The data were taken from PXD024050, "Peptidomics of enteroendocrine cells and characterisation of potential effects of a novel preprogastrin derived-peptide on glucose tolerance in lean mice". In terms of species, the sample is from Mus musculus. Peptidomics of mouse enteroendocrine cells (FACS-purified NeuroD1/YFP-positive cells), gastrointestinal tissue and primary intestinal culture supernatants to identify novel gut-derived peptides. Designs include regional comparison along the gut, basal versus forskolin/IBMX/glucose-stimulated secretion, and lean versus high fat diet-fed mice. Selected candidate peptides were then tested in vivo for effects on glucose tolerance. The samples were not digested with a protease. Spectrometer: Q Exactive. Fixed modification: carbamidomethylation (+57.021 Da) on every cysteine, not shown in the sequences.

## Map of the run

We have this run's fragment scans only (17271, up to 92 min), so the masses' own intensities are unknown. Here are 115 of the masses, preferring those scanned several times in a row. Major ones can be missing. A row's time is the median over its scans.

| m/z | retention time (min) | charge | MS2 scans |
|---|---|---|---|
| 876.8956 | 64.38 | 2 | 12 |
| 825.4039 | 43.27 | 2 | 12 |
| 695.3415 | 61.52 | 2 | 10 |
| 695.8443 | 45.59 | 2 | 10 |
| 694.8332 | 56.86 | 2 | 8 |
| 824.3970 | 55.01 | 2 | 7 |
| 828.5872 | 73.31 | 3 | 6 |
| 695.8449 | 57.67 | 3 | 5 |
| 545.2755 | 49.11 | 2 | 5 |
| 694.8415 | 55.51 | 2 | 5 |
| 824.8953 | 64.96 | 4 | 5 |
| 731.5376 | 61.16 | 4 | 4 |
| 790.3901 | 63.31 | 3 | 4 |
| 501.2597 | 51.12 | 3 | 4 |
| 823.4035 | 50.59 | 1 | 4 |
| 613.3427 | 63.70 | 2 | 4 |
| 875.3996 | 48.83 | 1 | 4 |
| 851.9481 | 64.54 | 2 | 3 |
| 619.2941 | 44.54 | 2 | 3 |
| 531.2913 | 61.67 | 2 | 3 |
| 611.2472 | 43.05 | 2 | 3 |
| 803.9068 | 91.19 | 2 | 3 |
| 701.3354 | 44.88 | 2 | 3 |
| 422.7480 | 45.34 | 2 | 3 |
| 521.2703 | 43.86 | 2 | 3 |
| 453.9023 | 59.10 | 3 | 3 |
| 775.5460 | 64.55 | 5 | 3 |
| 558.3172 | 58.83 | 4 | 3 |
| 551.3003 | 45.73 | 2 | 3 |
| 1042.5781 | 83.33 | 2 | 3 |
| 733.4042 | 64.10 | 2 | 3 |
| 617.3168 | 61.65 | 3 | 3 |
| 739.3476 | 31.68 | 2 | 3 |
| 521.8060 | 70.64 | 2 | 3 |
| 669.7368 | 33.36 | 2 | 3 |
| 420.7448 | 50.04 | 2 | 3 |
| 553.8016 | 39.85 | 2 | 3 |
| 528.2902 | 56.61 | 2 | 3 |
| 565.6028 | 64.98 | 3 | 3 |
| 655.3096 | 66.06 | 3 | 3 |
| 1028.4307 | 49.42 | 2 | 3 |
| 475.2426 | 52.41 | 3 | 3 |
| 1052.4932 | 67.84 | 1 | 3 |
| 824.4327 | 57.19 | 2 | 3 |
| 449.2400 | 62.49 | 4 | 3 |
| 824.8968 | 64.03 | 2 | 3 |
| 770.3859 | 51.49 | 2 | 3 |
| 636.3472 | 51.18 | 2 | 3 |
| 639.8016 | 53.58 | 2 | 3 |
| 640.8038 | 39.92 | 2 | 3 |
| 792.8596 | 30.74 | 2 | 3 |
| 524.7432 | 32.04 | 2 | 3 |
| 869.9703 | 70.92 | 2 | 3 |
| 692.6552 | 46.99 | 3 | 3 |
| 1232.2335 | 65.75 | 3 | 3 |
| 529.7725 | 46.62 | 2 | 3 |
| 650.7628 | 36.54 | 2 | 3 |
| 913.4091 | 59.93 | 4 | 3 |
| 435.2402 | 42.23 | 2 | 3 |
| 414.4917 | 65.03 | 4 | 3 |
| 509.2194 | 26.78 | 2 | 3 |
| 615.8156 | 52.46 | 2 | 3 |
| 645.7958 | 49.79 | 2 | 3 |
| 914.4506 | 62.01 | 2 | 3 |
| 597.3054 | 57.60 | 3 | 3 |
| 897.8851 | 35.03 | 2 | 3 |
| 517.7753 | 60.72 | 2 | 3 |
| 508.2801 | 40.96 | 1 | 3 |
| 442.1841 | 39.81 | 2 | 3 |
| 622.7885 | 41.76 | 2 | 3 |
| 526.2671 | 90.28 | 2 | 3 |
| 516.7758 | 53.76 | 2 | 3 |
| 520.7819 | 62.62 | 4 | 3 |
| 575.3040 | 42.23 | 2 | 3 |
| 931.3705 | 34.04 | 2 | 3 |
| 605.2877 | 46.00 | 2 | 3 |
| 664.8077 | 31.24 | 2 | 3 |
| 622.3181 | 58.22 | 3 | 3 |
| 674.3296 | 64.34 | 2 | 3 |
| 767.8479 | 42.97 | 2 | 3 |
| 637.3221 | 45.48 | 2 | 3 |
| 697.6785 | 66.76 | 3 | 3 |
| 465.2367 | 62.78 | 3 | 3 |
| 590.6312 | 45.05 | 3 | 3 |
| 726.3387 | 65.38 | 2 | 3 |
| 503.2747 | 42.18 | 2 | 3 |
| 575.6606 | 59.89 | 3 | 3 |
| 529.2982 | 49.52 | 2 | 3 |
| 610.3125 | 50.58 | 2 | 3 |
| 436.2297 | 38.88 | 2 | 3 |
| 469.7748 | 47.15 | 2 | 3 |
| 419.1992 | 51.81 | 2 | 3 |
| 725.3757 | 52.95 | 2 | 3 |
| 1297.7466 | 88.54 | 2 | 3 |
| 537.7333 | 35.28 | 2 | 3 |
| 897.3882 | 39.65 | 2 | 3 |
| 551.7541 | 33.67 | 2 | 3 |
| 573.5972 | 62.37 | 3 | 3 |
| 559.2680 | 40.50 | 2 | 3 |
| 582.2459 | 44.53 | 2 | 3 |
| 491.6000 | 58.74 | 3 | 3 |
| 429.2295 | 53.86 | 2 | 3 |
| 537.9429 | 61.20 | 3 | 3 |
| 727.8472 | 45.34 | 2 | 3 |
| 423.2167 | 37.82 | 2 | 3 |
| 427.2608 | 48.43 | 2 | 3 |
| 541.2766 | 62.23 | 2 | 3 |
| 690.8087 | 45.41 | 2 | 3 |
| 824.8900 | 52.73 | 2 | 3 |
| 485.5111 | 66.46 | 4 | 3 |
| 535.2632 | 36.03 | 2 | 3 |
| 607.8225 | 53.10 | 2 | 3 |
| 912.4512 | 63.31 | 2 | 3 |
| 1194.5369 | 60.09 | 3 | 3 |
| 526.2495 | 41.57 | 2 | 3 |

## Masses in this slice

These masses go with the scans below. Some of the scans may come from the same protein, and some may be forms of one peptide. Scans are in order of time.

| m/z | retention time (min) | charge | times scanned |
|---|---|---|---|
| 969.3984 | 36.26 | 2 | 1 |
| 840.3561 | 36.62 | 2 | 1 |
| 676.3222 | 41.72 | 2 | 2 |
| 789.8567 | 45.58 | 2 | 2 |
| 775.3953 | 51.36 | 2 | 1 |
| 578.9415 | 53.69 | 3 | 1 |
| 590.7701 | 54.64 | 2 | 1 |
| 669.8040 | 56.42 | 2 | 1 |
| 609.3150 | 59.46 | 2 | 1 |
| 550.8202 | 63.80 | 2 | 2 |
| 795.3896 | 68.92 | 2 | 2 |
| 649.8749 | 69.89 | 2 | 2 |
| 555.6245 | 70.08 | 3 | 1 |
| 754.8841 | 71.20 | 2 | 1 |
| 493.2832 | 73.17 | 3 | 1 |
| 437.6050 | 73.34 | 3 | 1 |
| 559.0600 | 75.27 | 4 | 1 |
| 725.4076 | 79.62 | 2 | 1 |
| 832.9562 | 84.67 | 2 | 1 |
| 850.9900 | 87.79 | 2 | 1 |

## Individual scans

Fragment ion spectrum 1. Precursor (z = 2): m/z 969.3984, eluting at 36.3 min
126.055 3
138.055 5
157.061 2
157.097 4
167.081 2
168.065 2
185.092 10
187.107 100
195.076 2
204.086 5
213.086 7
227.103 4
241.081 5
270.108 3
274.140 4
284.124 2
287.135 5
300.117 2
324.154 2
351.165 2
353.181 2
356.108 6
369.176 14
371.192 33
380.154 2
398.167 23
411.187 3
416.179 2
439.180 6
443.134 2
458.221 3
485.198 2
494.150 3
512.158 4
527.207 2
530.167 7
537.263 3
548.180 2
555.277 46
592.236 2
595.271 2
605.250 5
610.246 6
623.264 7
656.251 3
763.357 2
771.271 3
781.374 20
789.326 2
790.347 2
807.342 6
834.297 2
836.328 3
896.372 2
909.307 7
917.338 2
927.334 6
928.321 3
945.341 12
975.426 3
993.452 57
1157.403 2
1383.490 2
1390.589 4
Interpreted peaks:
internal SP-CO 157.097
internal SP-H2O 167.081
internal SP 185.092
y2 187.107
internal PD 213.086
internal PE 227.103
b2-H2O 241.081
internal PDG 270.108
y3 274.140
internal SPD 300.117
internal PEP 324.154
y4-H2O 353.181
b3-H2O 356.108
internal PSPS 369.176
y4 371.192
internal PDGQ 398.167
internal PEPS 411.187
internal PDPE 439.180
b4-H2O 443.134
y5 458.221
b5-H2O 530.167
y6-H2O 537.263
b5 548.180
y6 555.277
internal PEPSPS 595.271
internal PDGQPD 610.246
internal PDPEPS 623.264
y8-H2O 763.357
y8 781.374
b9-H2O 927.334
b9-NH3 928.321
b9 945.341
y10 993.452
Match: EEDSSPDGQPDPEPSPSPA (0.90)
Protein: Sulfotransferase 2B1 (Sult2b1, O35400)

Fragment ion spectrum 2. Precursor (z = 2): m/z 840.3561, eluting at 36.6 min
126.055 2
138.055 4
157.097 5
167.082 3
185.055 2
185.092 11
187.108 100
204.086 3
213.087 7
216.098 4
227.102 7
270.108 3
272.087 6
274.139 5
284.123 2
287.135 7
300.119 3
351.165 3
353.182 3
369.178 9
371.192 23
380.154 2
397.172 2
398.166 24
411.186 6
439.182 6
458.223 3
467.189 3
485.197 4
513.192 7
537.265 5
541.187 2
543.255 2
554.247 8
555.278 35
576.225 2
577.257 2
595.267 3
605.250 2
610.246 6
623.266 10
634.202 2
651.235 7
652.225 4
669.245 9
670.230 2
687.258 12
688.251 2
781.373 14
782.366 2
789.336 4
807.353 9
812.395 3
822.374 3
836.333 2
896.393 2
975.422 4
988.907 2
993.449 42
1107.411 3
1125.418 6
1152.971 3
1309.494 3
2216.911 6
Relative to scan 1, the neutral mass is about 258.08 Da lighter. Shared peaks include scan 1's y2, y3, y4, y5, y6, y8 and y10. Shifted by that mass: scan 1's b9 to 687.258 (b7 here).
Interpreted peaks:
internal SP-CO 157.097
internal SP-H2O 167.082
b2-H2O 185.055
internal SP 185.092
y2 187.108
internal PD 213.087
internal PE 227.102
internal PDG 270.108
b3-H2O 272.087
y3 274.139
internal SPD 300.119
y4-H2O 353.182
internal PSPS 369.178
y4 371.192
internal PDGQ 398.166
internal PEPS 411.186
internal PDPE 439.182
y5 458.223
y6-H2O 537.265
b6-H2O 541.187
y6 555.278
internal PEPSPS 595.267
internal PDGQPD 610.246
internal PDPEPS 623.266
b7-H2O 669.245
b7-NH3 670.230
b7 687.258
y8 781.373
y9 896.393
y10 993.449
b11-H2O 1107.411
b11 1125.418
Match: DSSPDGQPDPEPSPSPA (0.99)
Protein: Sulfotransferase 2B1 (Sult2b1, O35400)

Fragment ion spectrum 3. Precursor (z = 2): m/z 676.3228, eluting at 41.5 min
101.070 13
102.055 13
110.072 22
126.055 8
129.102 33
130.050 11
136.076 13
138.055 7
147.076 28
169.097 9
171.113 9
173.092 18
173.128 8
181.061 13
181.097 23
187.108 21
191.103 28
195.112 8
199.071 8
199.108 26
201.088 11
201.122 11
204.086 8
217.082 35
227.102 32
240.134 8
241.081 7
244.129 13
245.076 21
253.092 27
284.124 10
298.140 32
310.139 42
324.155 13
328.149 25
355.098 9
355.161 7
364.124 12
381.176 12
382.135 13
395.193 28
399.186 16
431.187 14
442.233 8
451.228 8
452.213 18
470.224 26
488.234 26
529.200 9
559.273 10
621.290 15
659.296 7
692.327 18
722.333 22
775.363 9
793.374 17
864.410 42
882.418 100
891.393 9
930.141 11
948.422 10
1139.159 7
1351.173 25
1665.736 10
Interpreted peaks:
imm. E 102.055
y2-H2O 173.092
y2 191.103
b3 240.134
y3-H2O 244.129
internal PEA 298.140
internal PTE-H2O 310.139
internal EPP 324.155
internal PTE 328.149
internal PPEA 395.193
internal APTE 399.186
b5-H2O 452.213
b5 470.224
y5 488.234
y6 559.273
internal PPEAPE 621.290
b8-H2O 775.363
b8 793.374
b9 864.410
y9 882.418
Match: AAPTEPPEAPEATA (0.90)
Protein: Triokinase/FMN cyclase (Tkfc, Q8VC30)

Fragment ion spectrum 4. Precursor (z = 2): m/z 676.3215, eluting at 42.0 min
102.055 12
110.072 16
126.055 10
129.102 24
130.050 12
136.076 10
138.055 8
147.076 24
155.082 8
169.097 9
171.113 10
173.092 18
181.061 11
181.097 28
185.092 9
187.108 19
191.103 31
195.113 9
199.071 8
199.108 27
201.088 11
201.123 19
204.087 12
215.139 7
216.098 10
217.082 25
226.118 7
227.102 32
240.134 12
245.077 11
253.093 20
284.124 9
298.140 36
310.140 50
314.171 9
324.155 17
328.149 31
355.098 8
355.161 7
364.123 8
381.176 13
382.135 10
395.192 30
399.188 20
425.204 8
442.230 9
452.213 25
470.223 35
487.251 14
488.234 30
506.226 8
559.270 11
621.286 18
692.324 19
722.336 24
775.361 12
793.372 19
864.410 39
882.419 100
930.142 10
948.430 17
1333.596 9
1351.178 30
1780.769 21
The same precursor as scan 3. Recurring here: scan 3's b3, b5, b8, b9, y2, y5, y6 and y9.
Interpreted peaks:
imm. E 102.055
y2-H2O 173.092
y2 191.103
b3 240.134
internal PEA 298.140
internal PTE-H2O 310.140
internal EPP 324.155
internal PTE 328.149
internal PPEA 395.192
internal APTE 399.188
internal PTEP 425.204
a5 442.230
b5-H2O 452.213
b5 470.223
y5 488.234
y6 559.270
internal PPEAPE 621.286
b8-H2O 775.361
b8 793.372
b9 864.410
y9 882.419
Match: AAPTEPPEAPEATA (0.90)
Protein: Triokinase/FMN cyclase (Tkfc, Q8VC30)

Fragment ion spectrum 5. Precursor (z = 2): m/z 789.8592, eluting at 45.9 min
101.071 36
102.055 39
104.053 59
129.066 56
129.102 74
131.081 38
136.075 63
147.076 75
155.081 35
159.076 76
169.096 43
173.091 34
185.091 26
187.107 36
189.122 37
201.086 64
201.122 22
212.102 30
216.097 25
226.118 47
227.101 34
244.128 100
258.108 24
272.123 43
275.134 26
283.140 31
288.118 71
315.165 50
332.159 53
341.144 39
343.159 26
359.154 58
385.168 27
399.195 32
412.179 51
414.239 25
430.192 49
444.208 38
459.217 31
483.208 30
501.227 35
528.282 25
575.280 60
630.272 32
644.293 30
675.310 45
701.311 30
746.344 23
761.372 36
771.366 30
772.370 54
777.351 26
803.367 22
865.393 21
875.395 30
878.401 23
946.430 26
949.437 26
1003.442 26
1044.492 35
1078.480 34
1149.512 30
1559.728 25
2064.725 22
Interpreted peaks:
imm. E 102.055
imm. M 104.053
y2-H2O 129.066
a2 131.081
y2 147.076
b2 159.076
internal EAG 258.108
internal AEA 272.123
y4 275.134
b3 288.118
b4-H2O 341.144
internal AEAA 343.159
b4 359.154
b5-H2O 412.179
b5 430.192
b6 501.227
b7 630.272
b8 701.311
y16++ 746.344
y8 777.351
y9 878.401
y10 949.437
b11 1044.492
y11 1078.480
y12 1149.512
Match: SAEAAAEATKNMEAGAG (0.99)
Protein: Triokinase/FMN cyclase (Tkfc, Q8VC30)

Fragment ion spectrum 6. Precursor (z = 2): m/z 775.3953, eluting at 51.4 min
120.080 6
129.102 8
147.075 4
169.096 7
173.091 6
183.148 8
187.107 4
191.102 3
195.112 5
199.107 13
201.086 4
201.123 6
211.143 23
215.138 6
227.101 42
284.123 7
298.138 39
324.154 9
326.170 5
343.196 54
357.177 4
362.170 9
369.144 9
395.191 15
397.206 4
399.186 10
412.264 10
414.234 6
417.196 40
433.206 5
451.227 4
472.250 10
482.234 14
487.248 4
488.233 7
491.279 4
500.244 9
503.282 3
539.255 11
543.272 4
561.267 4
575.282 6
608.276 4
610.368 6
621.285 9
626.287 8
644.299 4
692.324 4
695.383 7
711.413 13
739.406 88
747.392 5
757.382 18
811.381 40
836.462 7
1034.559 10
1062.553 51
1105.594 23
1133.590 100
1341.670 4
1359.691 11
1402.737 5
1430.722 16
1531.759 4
Interpreted peaks:
internal AP 169.096
y2-H2O 173.091
y2 191.102
internal PP 195.112
internal PT 199.107
internal EA 201.086
internal EP 227.101
internal PEA 298.138
internal EPP 324.154
internal PPEA 395.191
y4-H2O 399.186
b4 412.264
y4 417.196
y5 488.233
b6 610.368
internal PPEAPE 621.285
a7 711.413
b7 739.406
y8 811.381
b8 836.462
a10 1034.559
b10 1062.553
a11 1105.594
b11 1133.590
b13-H2O 1341.670
b13 1359.691
b14 1430.722
Match: IRAAPTEPPEAPEAT (0.99)
Protein: Triokinase/FMN cyclase (Tkfc, Q8VC30)

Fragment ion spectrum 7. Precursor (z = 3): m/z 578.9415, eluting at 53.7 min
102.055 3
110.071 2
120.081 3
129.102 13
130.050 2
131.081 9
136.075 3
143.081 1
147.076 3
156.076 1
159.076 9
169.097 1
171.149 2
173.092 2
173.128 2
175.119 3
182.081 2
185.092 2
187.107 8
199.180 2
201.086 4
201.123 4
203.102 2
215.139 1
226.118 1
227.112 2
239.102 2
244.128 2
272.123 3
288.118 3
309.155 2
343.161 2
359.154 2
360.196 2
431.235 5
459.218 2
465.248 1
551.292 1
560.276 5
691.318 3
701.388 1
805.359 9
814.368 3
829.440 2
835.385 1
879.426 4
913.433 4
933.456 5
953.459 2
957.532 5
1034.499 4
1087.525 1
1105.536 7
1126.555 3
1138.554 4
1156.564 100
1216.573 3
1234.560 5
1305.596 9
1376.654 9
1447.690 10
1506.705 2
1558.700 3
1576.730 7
Relative to scan 5, this peptide measures about 156.10 Da heavier. Recurring here: that scan's b2, b3 and b4. Shifted by that mass: that scan's y4 to 431.235 (y5 here), y8 to 933.456 (y9 here), y9 to 1034.499 (y10 here), y10 to 1105.536 (y11 here).
Interpreted peaks:
imm. E 102.055
a2 131.081
b2 159.076
y1 175.119
internal AEA 272.123
b3 288.118
internal AEAA 343.161
b4 359.154
y4 360.196
y5 431.235
y6 560.276
y7 691.318
y8 805.359
y9 933.456
y10 1034.499
y11-H2O 1087.525
y11 1105.536
y12-H2O 1216.573
y14 1376.654
y15 1447.690
y16 1576.730
Match: SAEAAAEATKNMEAGAGR (0.99)
Protein: Triokinase/FMN cyclase (Tkfc, Q8VC30)

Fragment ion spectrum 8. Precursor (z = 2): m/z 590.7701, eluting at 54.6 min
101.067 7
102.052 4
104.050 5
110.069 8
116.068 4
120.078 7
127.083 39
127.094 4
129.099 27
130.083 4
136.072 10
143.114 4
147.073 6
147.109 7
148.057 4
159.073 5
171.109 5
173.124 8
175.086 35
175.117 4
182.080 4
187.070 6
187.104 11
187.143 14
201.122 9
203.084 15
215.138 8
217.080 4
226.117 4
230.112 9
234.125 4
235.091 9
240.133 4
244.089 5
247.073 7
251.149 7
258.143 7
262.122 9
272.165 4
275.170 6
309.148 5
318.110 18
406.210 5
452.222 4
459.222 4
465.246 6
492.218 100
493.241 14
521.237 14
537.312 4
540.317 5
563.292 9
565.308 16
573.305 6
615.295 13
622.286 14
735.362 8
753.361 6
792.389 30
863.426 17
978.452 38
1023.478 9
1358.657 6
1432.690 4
Interpreted peaks:
imm. M 104.050
b2 203.084
y2-NH3 258.143
y2 275.170
b3 318.110
y3 406.210
y4 493.241
y5 622.286
y6 735.362
y7 792.389
y8 863.426
y9 978.452
Match: AMDAGLESMQK (0.99)
Protein: Triokinase/FMN cyclase (Tkfc, Q8VC30)

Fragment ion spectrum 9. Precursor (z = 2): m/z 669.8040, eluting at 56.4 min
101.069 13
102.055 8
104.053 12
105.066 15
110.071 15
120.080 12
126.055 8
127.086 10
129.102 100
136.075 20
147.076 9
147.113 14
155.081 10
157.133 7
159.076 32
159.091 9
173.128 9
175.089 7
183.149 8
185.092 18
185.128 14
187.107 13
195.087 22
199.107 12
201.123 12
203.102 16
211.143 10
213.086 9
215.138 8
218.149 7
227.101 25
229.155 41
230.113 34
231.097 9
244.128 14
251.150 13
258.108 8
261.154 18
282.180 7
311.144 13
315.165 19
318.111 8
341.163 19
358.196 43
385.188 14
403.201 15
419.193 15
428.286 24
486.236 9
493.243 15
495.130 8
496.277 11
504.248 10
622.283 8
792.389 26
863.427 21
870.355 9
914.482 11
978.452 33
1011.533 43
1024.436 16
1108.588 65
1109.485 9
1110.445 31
Against scan 8, this peptide measures about 158.07 Da heavier. The peaks in common include scan 8's y4, y5, y7, y8 and y9.
Interpreted peaks:
imm. Q 101.069
imm. E 102.055
imm. M 104.053
y1-H2O 129.102
y1 147.113
b2 159.076
b3 230.113
y4 493.243
y5 622.283
y7 792.389
y8 863.427
y9 978.452
y10 1109.485
Match: SAAMDAGLESMQK (0.99)
Protein: Triokinase/FMN cyclase (Tkfc, Q8VC30)

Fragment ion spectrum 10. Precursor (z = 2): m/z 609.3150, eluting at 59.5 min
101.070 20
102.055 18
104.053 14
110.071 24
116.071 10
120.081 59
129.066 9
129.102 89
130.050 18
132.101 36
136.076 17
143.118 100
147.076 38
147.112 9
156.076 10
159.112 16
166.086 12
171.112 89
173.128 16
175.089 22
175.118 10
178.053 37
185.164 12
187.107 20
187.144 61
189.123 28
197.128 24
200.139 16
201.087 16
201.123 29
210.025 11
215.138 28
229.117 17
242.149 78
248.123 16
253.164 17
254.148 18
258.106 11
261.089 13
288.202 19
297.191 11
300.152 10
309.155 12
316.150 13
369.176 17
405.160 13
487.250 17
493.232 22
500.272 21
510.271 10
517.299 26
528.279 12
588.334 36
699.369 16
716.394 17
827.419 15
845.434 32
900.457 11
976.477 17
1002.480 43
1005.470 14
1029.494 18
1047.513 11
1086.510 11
Interpreted peaks:
imm. Q 101.070
imm. E 102.055
imm. M 104.053
y1 132.101
a2 143.118
b2 171.112
y2 189.123
b3 242.149
internal AEG 258.106
y3-H2O 300.152
y5-NH3 500.272
y5 517.299
y6 588.334
y7-NH3 699.369
y7 716.394
y8-H2O 827.419
y8 845.434
b9 900.457
y9 976.477
b10 1029.494
y10 1047.513
b11 1086.510
Match: GLAMEQAKAEGI (0.99)
Protein: Triokinase/FMN cyclase (Tkfc, Q8VC30)

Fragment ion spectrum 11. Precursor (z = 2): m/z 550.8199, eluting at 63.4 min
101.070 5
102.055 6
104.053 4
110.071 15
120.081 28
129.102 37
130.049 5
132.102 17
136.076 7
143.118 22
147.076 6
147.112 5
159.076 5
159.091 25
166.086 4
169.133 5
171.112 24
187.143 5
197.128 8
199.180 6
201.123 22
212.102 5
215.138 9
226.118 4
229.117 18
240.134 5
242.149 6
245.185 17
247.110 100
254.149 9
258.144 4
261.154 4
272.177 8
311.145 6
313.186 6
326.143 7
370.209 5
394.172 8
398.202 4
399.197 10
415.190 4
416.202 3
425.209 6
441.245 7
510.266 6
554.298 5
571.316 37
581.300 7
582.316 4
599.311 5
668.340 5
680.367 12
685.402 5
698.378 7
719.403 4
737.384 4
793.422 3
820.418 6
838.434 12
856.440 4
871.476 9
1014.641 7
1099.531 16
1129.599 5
Interpreted peaks:
imm. Q 101.070
y1 132.102
a2 143.118
b2 171.112
internal GTV-H2O 240.134
b3 242.149
y2 245.185
internal GTV 258.144
b4 370.209
b5 441.245
a7 571.316
b7-H2O 581.300
b7 599.311
b8-H2O 680.367
b8 698.378
b9-H2O 737.384
b10-H2O 838.434
b10 856.440
Match: AVAQAGTVGTLL (0.99)
Protein: Triokinase/FMN cyclase (Tkfc, Q8VC30)

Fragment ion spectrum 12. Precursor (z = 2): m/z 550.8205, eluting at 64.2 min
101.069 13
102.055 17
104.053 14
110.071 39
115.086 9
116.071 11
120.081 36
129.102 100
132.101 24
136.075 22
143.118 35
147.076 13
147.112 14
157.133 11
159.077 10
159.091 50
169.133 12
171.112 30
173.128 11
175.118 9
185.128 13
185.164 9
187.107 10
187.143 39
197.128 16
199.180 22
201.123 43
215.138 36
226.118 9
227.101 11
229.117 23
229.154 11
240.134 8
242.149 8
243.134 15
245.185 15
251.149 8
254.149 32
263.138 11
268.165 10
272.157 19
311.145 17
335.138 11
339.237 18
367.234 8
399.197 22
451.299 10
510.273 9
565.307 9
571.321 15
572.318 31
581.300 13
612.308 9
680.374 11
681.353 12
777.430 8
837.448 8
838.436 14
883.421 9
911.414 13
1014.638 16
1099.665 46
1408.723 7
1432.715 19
The same precursor as scan 11. Recurring here: scan 11's b2, b3, y1 and y2.
Interpreted peaks:
y1 132.101
a2 143.118
b2 171.112
b3 242.149
y2 245.185
b7-H2O 581.300
b8-H2O 680.374
b8-NH3 681.353
b10-H2O 838.436
Match: AVAQAGTVGTLL (0.90)
Protein: Triokinase/FMN cyclase (Tkfc, Q8VC30)

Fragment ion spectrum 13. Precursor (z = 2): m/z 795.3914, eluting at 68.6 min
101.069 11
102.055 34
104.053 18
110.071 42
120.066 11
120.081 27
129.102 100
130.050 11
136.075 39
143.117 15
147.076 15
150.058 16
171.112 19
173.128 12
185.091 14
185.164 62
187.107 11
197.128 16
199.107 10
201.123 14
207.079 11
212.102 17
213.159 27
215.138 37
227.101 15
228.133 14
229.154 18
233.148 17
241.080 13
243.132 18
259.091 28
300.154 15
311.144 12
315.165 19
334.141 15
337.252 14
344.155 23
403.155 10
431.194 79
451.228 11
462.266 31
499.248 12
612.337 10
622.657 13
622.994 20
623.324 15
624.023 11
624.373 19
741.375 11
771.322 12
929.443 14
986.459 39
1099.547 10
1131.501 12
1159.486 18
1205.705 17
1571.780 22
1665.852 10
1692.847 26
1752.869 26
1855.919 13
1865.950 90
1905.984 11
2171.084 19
Interpreted peaks:
y1-H2O 102.055
imm. M 104.053
y1 120.066
a2 143.117
b2 171.112
y2-H2O 215.138
b3 228.133
y2 233.148
b7 612.337
b8 741.375
b10 929.443
b11 986.459
b12 1099.547
Match: VAGALAEEGMGLEEIT (0.99)
Protein: Triokinase/FMN cyclase (Tkfc, Q8VC30)

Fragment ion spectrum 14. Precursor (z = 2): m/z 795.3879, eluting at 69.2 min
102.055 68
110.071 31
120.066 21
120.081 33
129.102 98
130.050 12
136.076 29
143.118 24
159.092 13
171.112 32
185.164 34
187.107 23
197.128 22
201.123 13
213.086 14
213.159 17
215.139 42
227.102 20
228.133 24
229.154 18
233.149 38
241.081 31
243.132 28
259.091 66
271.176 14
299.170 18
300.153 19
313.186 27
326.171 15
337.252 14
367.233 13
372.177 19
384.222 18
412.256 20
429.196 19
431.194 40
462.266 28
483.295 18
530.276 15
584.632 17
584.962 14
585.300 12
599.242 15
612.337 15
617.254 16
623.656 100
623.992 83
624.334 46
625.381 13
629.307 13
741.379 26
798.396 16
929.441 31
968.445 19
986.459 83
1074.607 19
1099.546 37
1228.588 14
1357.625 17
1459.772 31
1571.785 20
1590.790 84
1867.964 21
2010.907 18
Same precursor as scan 13. Recurring here: that scan's b3, b7, b8, b10, b11, b12, y1 and y2.
Interpreted peaks:
y1-H2O 102.055
y1 120.066
a2 143.118
b2 171.112
y2-H2O 215.139
b3 228.133
y2 233.149
a4 271.176
b4 299.170
internal GLE 300.153
internal AGAL 313.186
internal LEE 372.177
b5 412.256
internal GLEE 429.196
internal MGLE 431.194
b6 483.295
b7 612.337
b8 741.379
b9 798.396
b10 929.441
b11-H2O 968.445
b11 986.459
b12 1099.546
b13 1228.588
b14 1357.625
Match: VAGALAEEGMGLEEIT (0.99)
Protein: Triokinase/FMN cyclase (Tkfc, Q8VC30)

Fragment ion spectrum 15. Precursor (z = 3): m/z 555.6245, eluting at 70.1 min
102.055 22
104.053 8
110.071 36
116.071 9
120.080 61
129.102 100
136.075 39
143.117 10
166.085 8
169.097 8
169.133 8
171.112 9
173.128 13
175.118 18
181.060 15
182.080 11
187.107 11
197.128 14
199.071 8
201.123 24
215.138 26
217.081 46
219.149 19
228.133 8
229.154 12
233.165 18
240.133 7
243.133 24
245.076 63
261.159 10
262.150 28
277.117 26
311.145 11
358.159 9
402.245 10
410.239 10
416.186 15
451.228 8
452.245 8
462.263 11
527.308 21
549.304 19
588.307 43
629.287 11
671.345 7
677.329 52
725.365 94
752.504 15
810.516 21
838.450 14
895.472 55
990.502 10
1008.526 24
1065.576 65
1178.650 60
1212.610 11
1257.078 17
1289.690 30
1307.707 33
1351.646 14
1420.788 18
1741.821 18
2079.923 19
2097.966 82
Interpreted peaks:
imm. E 102.055
imm. H 110.071
y1 175.118
a2 217.081
internal GLG 228.133
b2 245.076
b3 358.159
y4 402.245
y6 588.307
y7 725.365
y8 838.450
y9 895.472
y11 1065.576
y12 1178.650
y13-H2O 1289.690
y13 1307.707
y14 1420.788
Match: DEIELGLGIHGEAGVR (0.99)
Protein: Triokinase/FMN cyclase (Tkfc, Q8VC30)

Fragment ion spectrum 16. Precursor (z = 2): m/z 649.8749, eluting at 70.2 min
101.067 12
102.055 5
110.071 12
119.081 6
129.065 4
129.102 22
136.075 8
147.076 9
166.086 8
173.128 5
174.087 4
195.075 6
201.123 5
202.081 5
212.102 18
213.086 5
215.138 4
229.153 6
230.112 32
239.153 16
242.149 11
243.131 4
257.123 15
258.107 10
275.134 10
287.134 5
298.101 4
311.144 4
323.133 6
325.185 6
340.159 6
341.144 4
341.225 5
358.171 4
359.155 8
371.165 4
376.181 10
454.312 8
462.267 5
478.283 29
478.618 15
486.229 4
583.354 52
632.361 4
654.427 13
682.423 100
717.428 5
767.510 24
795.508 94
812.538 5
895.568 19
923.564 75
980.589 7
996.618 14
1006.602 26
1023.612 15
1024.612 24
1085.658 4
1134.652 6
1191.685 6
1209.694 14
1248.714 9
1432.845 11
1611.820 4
Interpreted peaks:
imm. E 102.055
y2-H2O 129.065
y2 147.076
internal QT-H2O 212.102
internal LE-CO 215.138
internal QT 230.112
internal LQ 242.149
internal LE 243.131
y3-H2O 257.123
y3-NH3 258.107
y3 275.134
internal TQG 287.134
b3 341.225
y4-H2O 358.171
y4-NH3 359.155
y4 376.181
b4 454.312
y5-H2O 486.229
b5 583.354
a6 654.427
b6 682.423
a7 767.510
b7 795.508
a8 895.568
b8 923.564
a9 996.618
b9-H2O 1006.602
b9 1024.612
b10-H2O 1134.652
b11-H2O 1191.685
b11 1209.694
Match: RAILEVLQTQGA (0.99)
Protein: Triokinase/FMN cyclase (Tkfc, Q8VC30)

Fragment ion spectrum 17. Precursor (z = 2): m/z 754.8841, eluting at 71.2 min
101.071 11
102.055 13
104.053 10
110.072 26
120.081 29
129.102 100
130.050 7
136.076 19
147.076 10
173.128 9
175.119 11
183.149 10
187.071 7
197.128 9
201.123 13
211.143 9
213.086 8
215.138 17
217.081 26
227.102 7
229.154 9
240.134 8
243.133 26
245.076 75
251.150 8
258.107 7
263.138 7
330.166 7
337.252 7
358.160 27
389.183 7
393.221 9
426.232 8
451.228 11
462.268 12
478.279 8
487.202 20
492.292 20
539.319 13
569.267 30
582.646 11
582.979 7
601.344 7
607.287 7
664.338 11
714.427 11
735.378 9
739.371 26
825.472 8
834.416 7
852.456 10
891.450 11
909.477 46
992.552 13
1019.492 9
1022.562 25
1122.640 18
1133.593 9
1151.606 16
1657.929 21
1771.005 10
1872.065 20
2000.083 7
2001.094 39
Against scan 15, this peptide measures about 156.10 Da lighter. The peaks in common include that scan's b2 and b3. Shifted by that mass: that scan's y7 to 569.267 (y6 here), y9 to 739.371 (y8 here), y11 to 909.477 (y10 here), y12 to 1022.562 (y11 here), y13 to 1151.606 (y12 here).
Interpreted peaks:
imm. E 102.055
imm. H 110.072
a2 217.081
b2 245.076
internal GEA 258.107
a3 330.166
b3 358.160
b4 487.202
y6 569.267
y7-H2O 664.338
y8 739.371
y9 852.456
y10 909.477
y11 1022.562
y12-H2O 1133.593
y12 1151.606
Match: DEIELGLGIHGEAGV (0.99)
Protein: Triokinase/FMN cyclase (Tkfc, Q8VC30)

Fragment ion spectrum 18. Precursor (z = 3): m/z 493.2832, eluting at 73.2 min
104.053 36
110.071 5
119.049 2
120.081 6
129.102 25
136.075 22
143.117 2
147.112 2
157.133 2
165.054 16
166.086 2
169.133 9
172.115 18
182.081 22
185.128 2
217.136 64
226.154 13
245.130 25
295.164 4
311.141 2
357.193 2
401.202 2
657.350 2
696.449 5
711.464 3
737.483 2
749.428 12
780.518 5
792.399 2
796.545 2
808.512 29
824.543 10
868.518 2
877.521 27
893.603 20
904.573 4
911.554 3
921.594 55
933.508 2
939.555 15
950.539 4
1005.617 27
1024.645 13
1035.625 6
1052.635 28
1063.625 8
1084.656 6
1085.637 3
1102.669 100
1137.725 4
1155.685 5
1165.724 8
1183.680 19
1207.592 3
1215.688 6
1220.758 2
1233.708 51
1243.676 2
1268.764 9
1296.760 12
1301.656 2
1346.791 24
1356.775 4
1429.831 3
Interpreted peaks:
imm. M 104.053
imm. Y 136.075
internal IA-CO 157.133
y1 182.081
internal IA 185.128
a2 217.136
internal PK 226.154
b2 245.130
y2 295.164
internal MPK 357.193
y6 749.428
y7 877.521
y8 1005.617
y9-NH3 1085.637
y9 1102.669
a10 1155.685
b10 1183.680
y10 1233.708
a11 1268.764
b11 1296.760
y11 1346.791
Match: MLMPKKNRIAIY (0.99)
Protein: Small ribosomal subunit protein eS10 (Rps10, P63325)

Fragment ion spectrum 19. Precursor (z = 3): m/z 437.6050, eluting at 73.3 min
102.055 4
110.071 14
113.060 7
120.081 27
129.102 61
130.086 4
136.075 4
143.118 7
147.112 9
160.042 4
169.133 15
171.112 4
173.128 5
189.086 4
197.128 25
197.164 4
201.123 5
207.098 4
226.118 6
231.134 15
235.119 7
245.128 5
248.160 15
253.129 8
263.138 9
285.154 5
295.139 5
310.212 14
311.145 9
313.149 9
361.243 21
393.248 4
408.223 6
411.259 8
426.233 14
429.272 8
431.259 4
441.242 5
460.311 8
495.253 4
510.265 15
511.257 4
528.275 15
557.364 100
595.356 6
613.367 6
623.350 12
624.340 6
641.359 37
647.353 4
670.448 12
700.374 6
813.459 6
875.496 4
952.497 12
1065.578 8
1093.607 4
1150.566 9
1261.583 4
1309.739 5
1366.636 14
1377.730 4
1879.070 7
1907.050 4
Interpreted peaks:
y1-H2O 129.102
y1-NH3 130.086
y1 147.112
internal PGA 226.118
y2-NH3 231.134
y2 248.160
internal LPV 310.212
internal SPGA 313.149
y3 361.243
internal SLLP 411.259
internal PGASL 426.233
b5 441.242
y4 460.311
b6-H2O 510.265
b6 528.275
y5 557.364
a7 613.367
b7-H2O 623.350
b7 641.359
y6 670.448
Match: KSPGASLLPVLTK (0.99)
Protein: Triokinase/FMN cyclase (Tkfc, Q8VC30)

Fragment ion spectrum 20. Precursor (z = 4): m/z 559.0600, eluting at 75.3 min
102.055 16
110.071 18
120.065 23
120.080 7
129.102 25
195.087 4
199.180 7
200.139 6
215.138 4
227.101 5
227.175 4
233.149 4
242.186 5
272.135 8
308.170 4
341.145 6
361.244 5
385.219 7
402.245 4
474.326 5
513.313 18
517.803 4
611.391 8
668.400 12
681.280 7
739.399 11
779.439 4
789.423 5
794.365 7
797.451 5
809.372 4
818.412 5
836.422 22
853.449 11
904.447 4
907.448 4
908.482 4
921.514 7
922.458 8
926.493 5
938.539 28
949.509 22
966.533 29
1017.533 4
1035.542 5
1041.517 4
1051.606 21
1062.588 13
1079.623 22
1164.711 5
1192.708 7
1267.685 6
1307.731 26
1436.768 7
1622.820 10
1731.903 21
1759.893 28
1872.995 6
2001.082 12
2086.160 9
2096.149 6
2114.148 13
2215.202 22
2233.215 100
Interpreted peaks:
y1-H2O 102.055
imm. H 110.071
y1 120.065
internal GH 195.087
internal IL-CO 199.180
y2-H2O 215.138
internal PE 227.101
internal IL 227.175
y2 233.149
internal LK 242.186
b2 272.135
internal GHI 308.170
internal PEN 341.145
y3 361.244
b3 385.219
y4 474.326
b4 513.313
y5 611.391
y6 668.400
b6 739.399
y7-H2O 779.439
y7 797.451
b7-NH3 836.422
b7 853.449
y8-H2O 908.482
y8 926.493
a8 938.539
b8-NH3 949.509
b8 966.533
y9 1041.517
b9-NH3 1062.588
b9 1079.623
a10 1164.711
b10 1192.708
y11 1267.685
b11 1307.731
b12 1436.768
b14 1622.820
a15 1731.903
b15 1759.893
b16 1872.995
b17 2001.082
a18 2086.160
b18-H2O 2096.149
b18 2114.148
precursor 2233.215
Match: RDLKPENILLDEEGHIKLT (0.98)
Protein: Ribosomal protein S6 kinase alpha-1 (Rps6ka1, P18653) (or a close relative)

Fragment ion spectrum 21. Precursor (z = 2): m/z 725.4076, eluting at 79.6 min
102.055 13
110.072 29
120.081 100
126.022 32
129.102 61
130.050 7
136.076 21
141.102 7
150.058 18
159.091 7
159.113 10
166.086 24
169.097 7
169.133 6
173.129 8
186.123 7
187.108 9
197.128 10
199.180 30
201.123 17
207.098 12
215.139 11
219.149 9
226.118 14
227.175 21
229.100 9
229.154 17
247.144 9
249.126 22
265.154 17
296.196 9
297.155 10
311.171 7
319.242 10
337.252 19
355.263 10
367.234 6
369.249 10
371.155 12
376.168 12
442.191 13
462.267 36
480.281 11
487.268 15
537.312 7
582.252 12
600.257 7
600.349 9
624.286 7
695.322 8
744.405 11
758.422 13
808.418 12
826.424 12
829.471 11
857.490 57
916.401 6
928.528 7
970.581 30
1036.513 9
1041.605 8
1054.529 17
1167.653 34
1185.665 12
Interpreted peaks:
imm. F 120.081
y1 166.086
y2-H2O 247.144
y2 265.154
b5 487.268
b6 600.349
b8 758.422
b9 857.490
b10 970.581
b11 1041.605
b13-H2O 1167.653
b13 1185.665
Match: IGKGMLTGVIAGSVF (0.99)
Protein: Triokinase/FMN cyclase (Tkfc, Q8VC30)

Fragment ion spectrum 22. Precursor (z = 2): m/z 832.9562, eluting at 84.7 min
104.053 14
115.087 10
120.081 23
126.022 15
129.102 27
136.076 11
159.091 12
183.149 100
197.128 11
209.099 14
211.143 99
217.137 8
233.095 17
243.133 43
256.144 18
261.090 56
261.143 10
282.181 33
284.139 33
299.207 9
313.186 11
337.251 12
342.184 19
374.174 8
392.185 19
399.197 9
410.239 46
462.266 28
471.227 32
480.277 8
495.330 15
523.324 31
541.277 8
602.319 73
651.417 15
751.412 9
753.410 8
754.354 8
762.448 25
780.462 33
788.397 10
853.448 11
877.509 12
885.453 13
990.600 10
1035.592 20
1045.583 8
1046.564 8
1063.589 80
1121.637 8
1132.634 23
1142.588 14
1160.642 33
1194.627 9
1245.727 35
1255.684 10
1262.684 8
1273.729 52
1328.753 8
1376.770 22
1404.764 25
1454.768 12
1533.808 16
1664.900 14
Interpreted peaks:
imm. M 104.053
imm. W 159.091
a2 183.149
b2 211.143
internal ME-CO 233.095
y2-H2O 243.133
internal PW-CO 256.144
internal ME 261.090
y2 261.143
b3 282.181
internal PW 284.139
internal LAQ 313.186
internal PLM 342.184
y3-H2O 374.174
y3 392.185
b4 410.239
internal PLME 471.227
a5 495.330
b5 523.324
internal KEPW 541.277
y5 602.319
b6 651.417
internal PWPLME 754.354
b7-H2O 762.448
b7 780.462
y6 788.397
b8 877.509
y7 885.453
a9 1035.592
b9-H2O 1045.583
b9-NH3 1046.564
b9 1063.589
y9 1142.588
b10 1160.642
a11 1245.727
y10 1255.684
b11 1273.729
a12 1376.770
b12 1404.764
y12 1454.768
b13 1533.808
precursor 1664.900
Match: PLAQLKEPWPLMEL (0.99)
Protein: Ribosomal protein S6 kinase alpha-1 (Rps6ka1, P18653)

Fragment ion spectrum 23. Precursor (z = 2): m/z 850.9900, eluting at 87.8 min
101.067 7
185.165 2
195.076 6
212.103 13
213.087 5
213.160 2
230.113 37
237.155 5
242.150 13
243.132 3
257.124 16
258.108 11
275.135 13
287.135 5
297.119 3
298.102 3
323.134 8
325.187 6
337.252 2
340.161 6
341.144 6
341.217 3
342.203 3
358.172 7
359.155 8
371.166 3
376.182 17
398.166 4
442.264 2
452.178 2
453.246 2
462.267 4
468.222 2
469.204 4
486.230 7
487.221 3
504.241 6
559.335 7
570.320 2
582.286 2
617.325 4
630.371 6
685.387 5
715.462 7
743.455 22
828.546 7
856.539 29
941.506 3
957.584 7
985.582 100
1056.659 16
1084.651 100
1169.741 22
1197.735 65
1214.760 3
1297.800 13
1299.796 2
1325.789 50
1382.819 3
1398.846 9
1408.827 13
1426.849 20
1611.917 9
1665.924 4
Compared with scan 16, this peptide measures about 402.23 Da heavier. Shared peaks include scan 16's y3 and y4. Shifted by that mass: that scan's b3 to 743.455 (b7 here), b4 to 856.539 (b8 here), b5 to 985.582 (b9 here), b6 to 1084.651 (b10 here), b7 to 1197.735 (b11 here).
Interpreted peaks:
internal VL-CO 185.165
internal QT-H2O 212.103
internal VL 213.160
internal QT 230.113
internal LQ 242.150
internal LE 243.132
y3-H2O 257.124
y3-NH3 258.108
y3 275.135
internal TQG 287.135
internal VLQ 341.217
internal LEV 342.203
y4-H2O 358.172
y4-NH3 359.155
y4 376.182
internal VLQT 442.264
y5-H2O 486.230
y5 504.241
b5 559.335
y6 617.325
b6 630.371
a7 715.462
b7 743.455
a8 828.546
b8 856.539
a9 957.584
b9 985.582
a10 1056.659
b10 1084.651
a11 1169.741
b11 1197.735
a12 1297.800
b12 1325.789
a13 1398.846
b13-H2O 1408.827
b13 1426.849
b15 1611.917
Match: AAIFRAILEVLQTQGA (0.99)
Protein: Triokinase/FMN cyclase (Tkfc, Q8VC30)

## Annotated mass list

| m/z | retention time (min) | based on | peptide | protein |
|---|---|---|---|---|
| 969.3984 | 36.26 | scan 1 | EEDSSPDGQPDPEPSPSPA | Sult2b1 |
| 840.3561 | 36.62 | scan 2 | DSSPDGQPDPEPSPSPA | Sult2b1 |
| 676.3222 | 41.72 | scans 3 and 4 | AAPTEPPEAPEATA | Tkfc |
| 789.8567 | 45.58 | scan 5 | SAEAAAEATKNMEAGAG | Tkfc |
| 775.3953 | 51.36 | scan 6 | IRAAPTEPPEAPEAT | Tkfc |
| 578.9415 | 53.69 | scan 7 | SAEAAAEATKNMEAGAGR | Tkfc |
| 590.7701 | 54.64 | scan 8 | AMDAGLESMQK | Tkfc |
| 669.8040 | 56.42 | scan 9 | SAAMDAGLESMQK | Tkfc |
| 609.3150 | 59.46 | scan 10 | GLAMEQAKAEGI | Tkfc |
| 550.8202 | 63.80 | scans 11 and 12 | AVAQAGTVGTLL | Tkfc |
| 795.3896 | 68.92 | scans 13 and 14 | VAGALAEEGMGLEEIT | Tkfc |
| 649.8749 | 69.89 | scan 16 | RAILEVLQTQGA | Tkfc |
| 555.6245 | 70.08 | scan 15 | DEIELGLGIHGEAGVR | Tkfc |
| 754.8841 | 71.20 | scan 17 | DEIELGLGIHGEAGV | Tkfc |
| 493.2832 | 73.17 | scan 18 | MLMPKKNRIAIY | Rps10 |
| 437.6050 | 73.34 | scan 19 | KSPGASLLPVLTK | Tkfc |
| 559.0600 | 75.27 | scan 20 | RDLKPENILLDEEGHIKLT | Rps6ka1 (or a close relative) |
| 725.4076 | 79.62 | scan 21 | IGKGMLTGVIAGSVF | Tkfc |
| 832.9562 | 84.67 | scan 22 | PLAQLKEPWPLMEL | Rps6ka1 |
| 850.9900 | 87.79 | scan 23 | AAIFRAILEVLQTQGA | Tkfc |

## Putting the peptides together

- Scans 1 and 2: 2 peptides of Sulfotransferase 2B1 (Sult2b1, O35400). These scans cover residues 310-328 of its 338 residues.
- Scans 3, 4, 5, 6, 7, 8, 9, 10, 11, 12, 13, 14, 15, 16, 17, 19, 21 and 23: 15 peptides of Triokinase/FMN cyclase (Tkfc, Q8VC30). These scans cover residues 67-81, 95-106, 119-130, 163-178, 212-227, 350-365, 472-484, 510-522, 526-543 and 563-578 of its 578 residues.
- Scans 20 and 22: 2 peptides of Ribosomal protein S6 kinase alpha-1 (Rps6ka1, P18653). These scans cover residues 2-15 and 186-204 of its 724 residues. 1 of the peptides could also come from a close relative.